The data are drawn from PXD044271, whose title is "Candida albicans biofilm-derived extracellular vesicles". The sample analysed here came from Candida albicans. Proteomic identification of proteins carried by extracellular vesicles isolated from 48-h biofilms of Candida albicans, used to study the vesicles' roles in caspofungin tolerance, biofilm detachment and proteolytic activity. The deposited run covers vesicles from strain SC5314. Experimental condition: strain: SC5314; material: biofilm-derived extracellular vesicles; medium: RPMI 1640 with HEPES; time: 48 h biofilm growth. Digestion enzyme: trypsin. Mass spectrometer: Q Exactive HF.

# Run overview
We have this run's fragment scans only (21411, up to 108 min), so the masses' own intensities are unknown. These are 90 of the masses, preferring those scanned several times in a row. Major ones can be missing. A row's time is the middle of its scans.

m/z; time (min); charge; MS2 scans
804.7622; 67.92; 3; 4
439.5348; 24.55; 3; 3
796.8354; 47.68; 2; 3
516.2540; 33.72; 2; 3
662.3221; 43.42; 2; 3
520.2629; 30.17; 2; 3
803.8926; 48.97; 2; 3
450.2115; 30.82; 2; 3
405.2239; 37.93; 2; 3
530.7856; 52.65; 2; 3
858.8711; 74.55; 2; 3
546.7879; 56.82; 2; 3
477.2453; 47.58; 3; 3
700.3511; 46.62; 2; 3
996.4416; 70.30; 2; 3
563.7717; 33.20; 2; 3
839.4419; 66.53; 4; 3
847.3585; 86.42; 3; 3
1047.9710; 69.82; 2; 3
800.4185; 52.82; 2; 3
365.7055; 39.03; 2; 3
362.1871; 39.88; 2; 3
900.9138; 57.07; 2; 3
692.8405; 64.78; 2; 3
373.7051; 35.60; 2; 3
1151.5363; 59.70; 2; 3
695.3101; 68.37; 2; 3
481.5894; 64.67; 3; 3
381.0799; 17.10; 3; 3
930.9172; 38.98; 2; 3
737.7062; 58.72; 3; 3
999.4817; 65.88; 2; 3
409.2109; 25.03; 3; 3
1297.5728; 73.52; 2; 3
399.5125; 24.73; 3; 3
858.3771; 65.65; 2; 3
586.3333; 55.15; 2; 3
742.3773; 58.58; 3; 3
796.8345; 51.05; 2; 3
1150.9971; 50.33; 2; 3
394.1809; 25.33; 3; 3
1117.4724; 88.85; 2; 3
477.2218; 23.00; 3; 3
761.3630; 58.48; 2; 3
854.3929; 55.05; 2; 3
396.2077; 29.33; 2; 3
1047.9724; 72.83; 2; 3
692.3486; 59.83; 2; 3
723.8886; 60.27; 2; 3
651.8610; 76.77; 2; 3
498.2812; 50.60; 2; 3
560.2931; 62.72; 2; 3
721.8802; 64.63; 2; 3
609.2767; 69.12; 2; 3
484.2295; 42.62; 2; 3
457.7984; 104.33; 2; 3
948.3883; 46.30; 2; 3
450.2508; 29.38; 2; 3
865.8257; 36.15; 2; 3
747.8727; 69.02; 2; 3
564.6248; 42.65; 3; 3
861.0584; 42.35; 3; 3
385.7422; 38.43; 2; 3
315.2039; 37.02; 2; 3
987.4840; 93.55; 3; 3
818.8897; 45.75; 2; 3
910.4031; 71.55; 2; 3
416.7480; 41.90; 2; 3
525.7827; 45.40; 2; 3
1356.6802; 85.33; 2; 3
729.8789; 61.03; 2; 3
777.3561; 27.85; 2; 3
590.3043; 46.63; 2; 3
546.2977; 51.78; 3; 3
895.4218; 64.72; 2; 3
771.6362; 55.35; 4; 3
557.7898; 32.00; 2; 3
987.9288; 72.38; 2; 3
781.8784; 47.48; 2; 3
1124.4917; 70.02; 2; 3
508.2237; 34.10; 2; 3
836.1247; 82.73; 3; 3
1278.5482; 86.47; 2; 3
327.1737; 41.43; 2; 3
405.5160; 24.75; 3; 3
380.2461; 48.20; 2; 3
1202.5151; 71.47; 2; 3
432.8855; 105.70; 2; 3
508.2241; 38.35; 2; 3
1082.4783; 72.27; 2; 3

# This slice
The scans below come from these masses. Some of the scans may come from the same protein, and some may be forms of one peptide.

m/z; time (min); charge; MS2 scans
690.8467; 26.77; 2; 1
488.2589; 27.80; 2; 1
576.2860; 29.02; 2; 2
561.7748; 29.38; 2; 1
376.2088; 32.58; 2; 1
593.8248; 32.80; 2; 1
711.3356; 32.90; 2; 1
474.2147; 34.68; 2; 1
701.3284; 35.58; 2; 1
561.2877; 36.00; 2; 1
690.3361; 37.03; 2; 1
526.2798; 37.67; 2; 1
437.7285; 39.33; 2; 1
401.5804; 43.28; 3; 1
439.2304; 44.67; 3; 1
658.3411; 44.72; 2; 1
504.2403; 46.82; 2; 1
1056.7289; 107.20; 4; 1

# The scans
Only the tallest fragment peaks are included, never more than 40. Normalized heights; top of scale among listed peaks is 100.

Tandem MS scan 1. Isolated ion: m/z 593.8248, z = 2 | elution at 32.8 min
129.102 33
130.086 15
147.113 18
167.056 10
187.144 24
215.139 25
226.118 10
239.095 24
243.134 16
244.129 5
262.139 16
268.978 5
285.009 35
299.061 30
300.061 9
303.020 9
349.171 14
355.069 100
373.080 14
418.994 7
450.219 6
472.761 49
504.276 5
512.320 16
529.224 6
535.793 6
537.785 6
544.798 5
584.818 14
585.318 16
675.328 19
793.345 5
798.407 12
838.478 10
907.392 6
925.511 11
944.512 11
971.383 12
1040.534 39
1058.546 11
Ion assignments:
y1: 147.113
y2: 262.139
y3: 349.171
y4: 450.219
y6: 675.328
y8: 944.512
y8++: 472.761
b2: 243.134
b4: 512.320
b7: 838.478
b8: 925.511
b9: 1040.534
y1-H2O: 129.102
y1-NH3: 130.086
y2-H2O: 244.129
a2: 215.139
parent-H2O++: 584.818
internal PQ: 226.118
internal PQTSD: 529.224
parent-H2O++ 13C: 585.318
Peptide candidates:
* LELRPQTSDK 99%

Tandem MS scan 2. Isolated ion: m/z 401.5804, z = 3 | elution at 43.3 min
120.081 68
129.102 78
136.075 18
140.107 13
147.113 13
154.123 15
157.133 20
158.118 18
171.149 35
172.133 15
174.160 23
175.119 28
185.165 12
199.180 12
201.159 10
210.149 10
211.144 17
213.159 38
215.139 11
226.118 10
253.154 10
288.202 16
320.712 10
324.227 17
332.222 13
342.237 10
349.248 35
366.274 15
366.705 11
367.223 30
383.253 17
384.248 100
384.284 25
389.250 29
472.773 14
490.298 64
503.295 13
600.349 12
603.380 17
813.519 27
Ion assignments:
y1: 175.119
y2: 288.202
y3: 389.250
y4: 490.298
y5: 603.380
y7: 813.519
b5: 600.349
internal PLL: 324.227
imm(F): 120.081
Peptide candidates:
* FNKPLLTTLR 99%

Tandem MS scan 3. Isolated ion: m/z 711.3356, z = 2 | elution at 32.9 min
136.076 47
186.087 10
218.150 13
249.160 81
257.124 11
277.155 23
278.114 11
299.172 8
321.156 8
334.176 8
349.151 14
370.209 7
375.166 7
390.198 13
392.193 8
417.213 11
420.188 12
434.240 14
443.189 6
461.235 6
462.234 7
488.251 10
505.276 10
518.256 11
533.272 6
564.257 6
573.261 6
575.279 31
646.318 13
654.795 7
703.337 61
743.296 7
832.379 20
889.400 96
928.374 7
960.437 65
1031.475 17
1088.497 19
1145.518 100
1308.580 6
Ion assignments:
y2: 218.150
y4: 390.198
y5: 461.235
y6: 518.256
y7: 575.279
y8: 646.318
y9: 703.337
y10: 832.379
y11: 889.400
y12: 960.437
y13: 1031.475
y14: 1088.497
y15: 1145.518
y15++: 573.261
y16: 1308.580
y16++: 654.795
b2: 277.155
b3: 334.176
b5: 462.234
b6: 533.272
y15-H2O++: 564.257
a2: 249.160
a5: 434.240
a6: 505.276
internal GGA: 186.087
internal GGAA: 257.124
internal YGG: 278.114
internal YGGA: 349.151
imm(Y): 136.076
Peptide candidates:
* LYGGAAGEGAGGAGDAK 99%

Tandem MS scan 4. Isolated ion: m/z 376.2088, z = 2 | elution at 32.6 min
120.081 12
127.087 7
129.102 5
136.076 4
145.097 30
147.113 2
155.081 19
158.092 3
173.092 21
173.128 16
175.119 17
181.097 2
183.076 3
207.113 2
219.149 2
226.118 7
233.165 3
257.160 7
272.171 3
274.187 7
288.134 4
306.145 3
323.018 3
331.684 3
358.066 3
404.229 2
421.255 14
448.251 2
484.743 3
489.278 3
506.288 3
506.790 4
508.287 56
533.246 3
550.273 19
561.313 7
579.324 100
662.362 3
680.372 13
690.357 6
Ion assignments:
y1: 175.119
y2: 274.187
y3: 421.255
y4: 508.287
y5: 579.324
y6: 680.372
b2: 173.092
y1-NH3: 158.092
y2-NH3: 257.160
y3-NH3: 404.229
y5-H2O: 561.313
y6-H2O: 662.362
y6-H2O++: 331.684
b2-H2O: 155.081
b3-H2O: 226.118
a2: 145.097
internal ASF-H2O: 288.134
internal ASF: 306.145
imm(F): 120.081
Peptide candidates:
* ATASFVR 99%

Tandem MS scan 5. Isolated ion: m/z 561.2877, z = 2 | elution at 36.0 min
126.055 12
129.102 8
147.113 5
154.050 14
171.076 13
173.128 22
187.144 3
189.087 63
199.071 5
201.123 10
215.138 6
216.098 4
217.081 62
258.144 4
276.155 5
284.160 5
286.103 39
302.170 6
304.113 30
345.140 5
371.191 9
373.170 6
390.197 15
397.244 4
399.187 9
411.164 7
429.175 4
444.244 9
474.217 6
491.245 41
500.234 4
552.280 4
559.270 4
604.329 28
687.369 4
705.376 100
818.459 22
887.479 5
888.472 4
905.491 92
Ion assignments:
y1: 147.113
y2: 276.155
y3: 390.197
y4: 491.245
y5: 604.329
y6: 705.376
y7: 818.459
y8: 905.491
b2: 217.081
b3: 304.113
y1-H2O: 129.102
y2-H2O: 258.144
y3-NH3: 373.170
y4-NH3: 474.217
y6-H2O: 687.369
y8-H2O: 887.479
y8-NH3: 888.472
y8-H2O++: 444.244
b2-H2O: 199.071
b3-H2O: 286.103
b4-H2O: 399.187
b5-H2O: 500.234
a2: 189.087
parent-H2O++: 552.280
internal SI-CO: 173.128
internal IT-CO: 187.144
internal SI: 201.123
internal IT: 215.138
internal TN: 216.098
internal SIT-H2O: 284.160
internal SIT: 302.170
internal TNE: 345.140
Peptide candidates:
* SESITITNEK 99%

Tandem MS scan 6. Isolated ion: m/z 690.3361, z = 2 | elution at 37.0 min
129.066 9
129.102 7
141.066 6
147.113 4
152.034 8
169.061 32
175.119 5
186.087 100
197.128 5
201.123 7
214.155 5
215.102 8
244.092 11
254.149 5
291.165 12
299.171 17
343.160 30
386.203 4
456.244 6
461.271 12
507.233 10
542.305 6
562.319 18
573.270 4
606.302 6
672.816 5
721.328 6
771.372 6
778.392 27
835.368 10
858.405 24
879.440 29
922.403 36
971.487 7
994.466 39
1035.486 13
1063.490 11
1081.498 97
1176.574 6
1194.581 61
Ion assignments:
y1: 147.113
y3: 291.165
y5: 461.271
y6: 562.319
y8: 778.392
y9: 879.440
y10: 994.466
y11: 1081.498
y12: 1194.581
b2: 186.087
b3: 299.171
b4: 386.203
y1-H2O: 129.102
y11-H2O: 1063.490
y12-H2O: 1176.574
b2-NH3: 169.061
internal LS: 201.123
Peptide candidates:
* GQLSDTSETGLGSK 99%

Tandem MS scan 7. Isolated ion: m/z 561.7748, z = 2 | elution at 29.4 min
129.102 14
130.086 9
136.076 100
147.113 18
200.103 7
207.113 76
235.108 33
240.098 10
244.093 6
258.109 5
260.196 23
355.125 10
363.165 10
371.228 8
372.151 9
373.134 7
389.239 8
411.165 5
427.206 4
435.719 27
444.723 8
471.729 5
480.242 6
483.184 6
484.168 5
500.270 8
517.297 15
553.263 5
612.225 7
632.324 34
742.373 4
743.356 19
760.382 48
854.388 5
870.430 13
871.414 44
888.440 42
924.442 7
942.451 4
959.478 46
Ion assignments:
y1: 147.113
y2: 260.196
y3: 389.239
y4: 517.297
y5: 632.324
y6: 760.382
y7: 888.440
y7++: 444.723
y8: 959.478
y8++: 480.242
b2: 235.108
b3: 363.165
y1-H2O: 129.102
y1-NH3: 130.086
y3-H2O: 371.228
y4-NH3: 500.270
y6-H2O: 742.373
y6-NH3: 743.356
y7-H2O: 870.430
y7-NH3: 871.414
y7-H2O++: 435.719
y8-NH3: 942.451
y8-NH3++: 471.729
a2: 207.113
parent-NH3++: 553.263
internal AQ: 200.103
internal QE-H2O: 240.098
internal QD: 244.093
internal QE: 258.109
internal DQE-H2O: 355.125
internal QQD: 372.151
internal DQE: 373.134
imm(Y): 136.076
Peptide candidates:
* YAQQDQELK 99%

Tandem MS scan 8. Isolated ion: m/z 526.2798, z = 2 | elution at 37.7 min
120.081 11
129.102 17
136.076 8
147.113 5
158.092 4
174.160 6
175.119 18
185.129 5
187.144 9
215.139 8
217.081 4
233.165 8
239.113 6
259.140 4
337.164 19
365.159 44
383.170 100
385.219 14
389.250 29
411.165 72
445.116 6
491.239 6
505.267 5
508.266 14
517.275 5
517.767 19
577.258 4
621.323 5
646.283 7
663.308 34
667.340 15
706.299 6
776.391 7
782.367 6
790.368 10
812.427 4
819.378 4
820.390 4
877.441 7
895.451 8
Ion assignments:
y1: 175.119
y3: 389.250
y5: 667.340
y6: 782.367
y7: 895.451
b3: 385.219
b5: 663.308
b6: 776.391
b7: 877.441
y1-NH3: 158.092
y2-NH3: 259.140
y6-NH3++: 383.170
b5-NH3: 646.283
parent-H2O++: 517.275
parent-NH3++: 517.767
internal LT-CO: 187.144
internal LT: 215.139
imm(Y): 136.076
Peptide candidates:
* RIDYDLTR 99%

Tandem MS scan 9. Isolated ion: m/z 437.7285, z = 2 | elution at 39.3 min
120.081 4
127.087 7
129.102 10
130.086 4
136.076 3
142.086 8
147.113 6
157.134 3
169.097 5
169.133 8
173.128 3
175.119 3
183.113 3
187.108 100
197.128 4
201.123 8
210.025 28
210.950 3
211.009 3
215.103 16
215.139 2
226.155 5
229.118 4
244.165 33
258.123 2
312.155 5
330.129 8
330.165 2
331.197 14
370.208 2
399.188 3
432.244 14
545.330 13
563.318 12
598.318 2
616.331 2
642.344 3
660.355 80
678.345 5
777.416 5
Ion assignments:
y1: 147.113
y2: 244.165
y3: 331.197
y4: 432.244
y5: 545.330
y6: 660.355
b2: 215.103
b3: 330.129
y1-H2O: 129.102
y1-NH3: 130.086
y2-H2O: 226.155
y6-H2O: 642.344
a2: 187.108
internal IT-H2O: 197.128
internal DI-CO: 201.123
internal IT: 215.139
internal DI: 229.118
internal DIT-H2O: 312.155
internal DIT: 330.165
Peptide candidates:
* DVDITSPK 99%

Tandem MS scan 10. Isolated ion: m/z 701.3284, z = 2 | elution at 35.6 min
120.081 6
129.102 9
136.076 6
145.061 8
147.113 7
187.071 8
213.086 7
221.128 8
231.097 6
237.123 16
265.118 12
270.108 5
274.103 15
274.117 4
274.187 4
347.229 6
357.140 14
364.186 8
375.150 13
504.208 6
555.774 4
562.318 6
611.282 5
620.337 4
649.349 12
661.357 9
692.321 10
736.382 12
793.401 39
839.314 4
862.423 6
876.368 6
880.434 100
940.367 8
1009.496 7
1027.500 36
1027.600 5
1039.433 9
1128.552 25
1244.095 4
Ion assignments:
y1: 147.113
y3: 347.229
y6: 562.318
y7: 649.349
y8: 736.382
y9: 793.401
y10: 880.434
y11: 1027.500
y12: 1128.552
b2: 145.061
b3: 274.103
b4: 375.150
y1-H2O: 129.102
y10-H2O: 862.423
y11-H2O: 1009.496
y12-H2O++: 555.774
b4-H2O: 357.140
b5-H2O: 504.208
parent-H2O++: 692.321
internal GE: 187.071
internal ET-H2O: 213.086
internal ET: 231.097
imm(F): 120.081
Peptide candidates:
* SGETFSGSSGSASIK 99%

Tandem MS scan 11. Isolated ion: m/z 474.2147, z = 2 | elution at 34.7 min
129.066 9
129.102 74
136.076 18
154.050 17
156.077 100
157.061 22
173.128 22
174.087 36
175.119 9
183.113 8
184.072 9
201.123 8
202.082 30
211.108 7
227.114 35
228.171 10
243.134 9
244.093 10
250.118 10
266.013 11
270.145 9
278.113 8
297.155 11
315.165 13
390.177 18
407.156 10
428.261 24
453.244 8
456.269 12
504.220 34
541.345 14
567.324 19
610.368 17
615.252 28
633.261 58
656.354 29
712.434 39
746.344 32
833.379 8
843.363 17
Ion assignments:
y1: 156.077
y2: 227.114
y3: 390.177
y4: 504.220
y5: 633.261
y6: 746.344
y7: 833.379
b2: 202.082
b3: 315.165
y5-H2O: 615.252
b2-H2O: 184.072
b3-H2O: 297.155
a2: 174.087
internal SL-CO: 173.128
internal SL-H2O: 183.113
internal SL: 201.123
internal LE: 243.134
internal EN: 244.093
internal NY-CO: 250.118
internal NY: 278.113
internal ENY: 407.156
imm(Y): 136.076
Peptide candidates:
* NSLENYAH 99%

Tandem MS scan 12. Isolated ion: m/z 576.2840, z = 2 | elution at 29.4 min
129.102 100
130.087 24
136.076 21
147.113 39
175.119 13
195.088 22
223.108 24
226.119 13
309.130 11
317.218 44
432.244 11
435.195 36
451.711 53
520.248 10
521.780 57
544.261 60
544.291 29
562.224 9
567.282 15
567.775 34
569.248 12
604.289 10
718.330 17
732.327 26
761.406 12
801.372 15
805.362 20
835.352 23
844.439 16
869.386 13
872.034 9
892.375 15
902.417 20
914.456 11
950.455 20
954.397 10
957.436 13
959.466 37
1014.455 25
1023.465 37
Ion assignments:
y1: 147.113
y3: 317.218
y4: 432.244
y7: 761.406
y9: 1023.465
b7: 835.352
b8: 892.375
y1-H2O: 129.102
y1-NH3: 130.087
y5-NH3: 544.261
y8-CH4SO: 844.439
y9-CH4SO: 959.466
b2-H2O: 226.119
parent-H2O++: 567.282
parent-NH3++: 567.775
Peptide candidates:
* KDM(+15.99)TVEDGLK 98%

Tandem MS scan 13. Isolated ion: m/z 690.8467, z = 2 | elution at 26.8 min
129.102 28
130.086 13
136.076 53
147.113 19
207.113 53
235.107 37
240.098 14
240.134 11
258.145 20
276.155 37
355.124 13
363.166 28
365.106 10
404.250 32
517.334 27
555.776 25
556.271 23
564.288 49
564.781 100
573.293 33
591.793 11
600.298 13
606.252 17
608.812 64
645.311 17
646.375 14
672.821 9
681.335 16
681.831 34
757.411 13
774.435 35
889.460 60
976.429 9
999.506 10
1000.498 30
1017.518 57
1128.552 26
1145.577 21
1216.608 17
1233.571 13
Ion assignments:
y1: 147.113
y2: 276.155
y3: 404.250
y4: 517.334
y5: 646.375
y6: 774.435
y7: 889.460
y8: 1017.518
y9: 1145.577
y9++: 573.293
y10: 1216.608
y10++: 608.812
b2: 235.107
b3: 363.166
b5: 606.252
b8: 976.429
b10: 1233.571
y1-H2O: 129.102
y1-NH3: 130.086
y2-H2O: 258.145
y6-NH3: 757.411
y8-H2O: 999.506
y8-NH3: 1000.498
y9-NH3: 1128.552
y9-H2O++: 564.288
y9-NH3++: 564.781
y10-NH3++: 600.298
a2: 207.113
parent-H2O++: 681.335
parent-NH3++: 681.831
imm(Y): 136.076
Peptide candidates:
* YAQQDQELKEK selected as M+1 99%

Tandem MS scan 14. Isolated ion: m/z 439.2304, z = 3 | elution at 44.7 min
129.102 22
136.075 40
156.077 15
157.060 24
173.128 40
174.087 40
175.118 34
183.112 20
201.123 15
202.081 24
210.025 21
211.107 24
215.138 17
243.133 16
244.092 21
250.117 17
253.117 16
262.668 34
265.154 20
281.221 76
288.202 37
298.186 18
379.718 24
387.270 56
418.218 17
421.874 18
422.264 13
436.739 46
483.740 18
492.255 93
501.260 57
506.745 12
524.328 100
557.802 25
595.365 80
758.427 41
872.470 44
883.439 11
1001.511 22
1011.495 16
Relative to scan 11, the neutral mass is about 368.25 Da heavier. Recurring here: that scan's b2. Shifted by that mass: that scan's y1 to 524.328 (y4 here), y2 to 595.365 (y5 here), y3 to 758.427 (y6 here), y4 to 872.470 (y7 here), y5 to 1001.511 (y8 here).
Ion assignments:
y1: 175.118
y2: 288.202
y3: 387.270
y4: 524.328
y4++: 262.668
y5: 595.365
y5++: 298.186
y6: 758.427
y6++: 379.718
y7: 872.470
y7++: 436.739
y8: 1001.511
y8++: 501.260
y9++: 557.802
b2: 202.081
y8-H2O++: 492.255
a2: 174.087
internal SL-CO: 173.128
internal SL-H2O: 183.112
internal SL: 201.123
internal LE-CO: 215.138
internal LE: 243.133
internal EN: 244.092
imm(Y): 136.075
Peptide candidates:
* NSLENYAHVLR 99%

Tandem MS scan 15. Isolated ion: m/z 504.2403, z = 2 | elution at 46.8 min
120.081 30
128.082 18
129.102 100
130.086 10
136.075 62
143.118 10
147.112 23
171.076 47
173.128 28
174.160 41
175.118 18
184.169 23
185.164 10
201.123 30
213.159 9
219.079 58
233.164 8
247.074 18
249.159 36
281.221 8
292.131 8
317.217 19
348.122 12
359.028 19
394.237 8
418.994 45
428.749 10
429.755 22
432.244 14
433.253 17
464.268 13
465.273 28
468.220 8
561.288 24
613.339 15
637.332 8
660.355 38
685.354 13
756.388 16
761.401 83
Compared with scan 12, this peptide measures about 144.09 Da lighter. The peaks in common include that scan's y1, y3, y4 and y7.
Ion assignments:
y1: 147.112
y3: 317.217
y4: 432.244
y5: 561.288
y6: 660.355
y7: 761.401
b2: 247.074
b3: 348.122
y1-H2O: 129.102
y1-NH3: 130.086
a2: 219.079
Peptide candidates:
* DMTVEDGLK 98%

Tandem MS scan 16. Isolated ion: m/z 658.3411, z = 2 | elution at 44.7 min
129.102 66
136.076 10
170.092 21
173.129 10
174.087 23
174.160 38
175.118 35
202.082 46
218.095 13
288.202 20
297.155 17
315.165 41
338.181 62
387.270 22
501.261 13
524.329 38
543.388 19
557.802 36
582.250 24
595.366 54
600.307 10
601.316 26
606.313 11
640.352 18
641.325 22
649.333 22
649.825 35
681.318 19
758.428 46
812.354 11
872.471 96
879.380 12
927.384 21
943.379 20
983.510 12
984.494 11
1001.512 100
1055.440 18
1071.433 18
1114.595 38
The same neutral mass as scan 14, in a different charge state and at about the same time. The peaks in common include that scan's y3, y4, y5, y6, y7, y8, y8++ and y9++.
Ion assignments:
y1: 175.118
y2: 288.202
y3: 387.270
y4: 524.329
y5: 595.366
y6: 758.428
y7: 872.471
y8: 1001.512
y8++: 501.261
y9: 1114.595
y9++: 557.802
y10++: 601.316
b2: 202.082
b3: 315.165
y8-H2O: 983.510
y8-NH3: 984.494
b3-H2O: 297.155
a2: 174.087
parent-H2O++: 649.333
parent-NH3++: 649.825
imm(Y): 136.076
Peptide candidates:
* NSLENYAHVLR 99%

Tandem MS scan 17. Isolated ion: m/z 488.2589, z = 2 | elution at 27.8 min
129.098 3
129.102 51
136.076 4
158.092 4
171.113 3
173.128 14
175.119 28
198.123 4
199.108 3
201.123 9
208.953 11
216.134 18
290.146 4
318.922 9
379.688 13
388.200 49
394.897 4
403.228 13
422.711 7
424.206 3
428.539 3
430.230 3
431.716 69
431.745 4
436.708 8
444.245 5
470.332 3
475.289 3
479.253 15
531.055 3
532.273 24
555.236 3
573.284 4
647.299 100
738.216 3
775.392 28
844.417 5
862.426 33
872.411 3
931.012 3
Ion assignments:
y1: 175.119
y2: 290.146
y3: 403.228
y4: 532.273
y5: 647.299
y6: 775.392
y6++: 388.200
y7: 862.426
y7++: 431.716
b2: 201.123
b4: 444.245
b5: 573.284
y1-NH3: 158.092
y6-NH3++: 379.688
y7-H2O: 844.417
y7-H2O++: 422.711
a2: 173.128
parent-H2O++: 479.253
internal SK-H2O: 198.123
internal SK: 216.134
Peptide candidates:
* LSKDEIDR 99%

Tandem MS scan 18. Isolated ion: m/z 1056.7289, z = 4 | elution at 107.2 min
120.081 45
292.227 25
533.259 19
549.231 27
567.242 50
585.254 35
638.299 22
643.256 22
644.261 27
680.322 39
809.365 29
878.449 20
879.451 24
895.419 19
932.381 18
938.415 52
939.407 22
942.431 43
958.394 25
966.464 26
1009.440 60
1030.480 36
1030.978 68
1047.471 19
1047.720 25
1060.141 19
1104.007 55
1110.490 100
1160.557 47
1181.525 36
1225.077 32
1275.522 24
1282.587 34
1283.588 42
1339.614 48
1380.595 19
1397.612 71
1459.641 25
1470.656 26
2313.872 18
Ion assignments:
y4: 533.259
y5: 680.322
y6: 809.365
y7: 938.415
y8: 1009.440
y9: 1110.490
y10: 1181.525
y11: 1282.587
y12: 1397.612
b8: 932.381
b11: 1275.522
b13: 1459.641
b18++: 1030.480
b19++: 1104.007
b20++: 1160.557
b21++: 1225.077
b23++: 1339.614
b24+++: 942.431
b25++: 1470.656
y12-NH3: 1380.595
imm(F): 120.081
b18++ 13C: 1030.978
y11 13C: 1283.588
Peptide candidates:
* LDDDDKETLDDAIKETLEFIEDNFDTATAEEFEEQK selected as M+2 90%

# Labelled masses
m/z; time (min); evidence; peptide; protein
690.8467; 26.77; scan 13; YAQQDQELKEK selected as M+1; KAR2
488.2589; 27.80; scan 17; LSKDEIDR; KAR2
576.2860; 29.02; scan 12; KDM(+15.99)TVEDGLK; PRE1
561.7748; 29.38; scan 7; YAQQDQELK; KAR2
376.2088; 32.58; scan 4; ATASFVR; PRE1
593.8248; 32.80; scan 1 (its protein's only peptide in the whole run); LELRPQTSDK; GGA2 (rests on one peptide)
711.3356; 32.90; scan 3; LYGGAAGEGAGGAGDAK; KAR2
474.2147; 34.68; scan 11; NSLENYAH; KAR2
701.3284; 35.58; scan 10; SGETFSGSSGSASIK; KRE9
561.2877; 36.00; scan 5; SESITITNEK; KAR2
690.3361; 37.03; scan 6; GQLSDTSETGLGSK; KAR2
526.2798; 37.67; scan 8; RIDYDLTR; GVP36
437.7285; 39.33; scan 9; DVDITSPK; KRE9
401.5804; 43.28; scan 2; FNKPLLTTLR; GVP36
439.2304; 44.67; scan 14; NSLENYAHVLR; KAR2
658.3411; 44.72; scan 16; NSLENYAHVLR; KAR2
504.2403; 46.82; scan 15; DMTVEDGLK; PRE1
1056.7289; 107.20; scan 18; LDDDDKETLDDAIKETLEFIEDNFDTATAEEFEEQK selected as M+2; KAR2

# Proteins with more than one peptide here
- Scans 2 and 8: 2 peptides of Gvp36p (GVP36, Q5A473). These scans cover residues 188-197 and 214-221 of its 321 residues.
- Scans 3, 5, 6, 7, 11, 13, 14, 16, 17 and 18: 9 peptides of Endoplasmic reticulum chaperone BIP (KAR2, A0A1D8PG96). These scans cover residues 540-549, 552-559, 567-577, 582-642 and 656-672 of its 687 residues.
- Scans 4, 12 and 15: 3 peptides of Proteasome subunit beta (PRE1, Q5AJZ5). These scans cover residues 80-86 and 151-160 of its 196 residues.
- Scans 9 and 10: 2 peptides of Cell wall synthesis protein KRE9 (KRE9, O74226). These scans cover residues 22-44 of its 271 residues.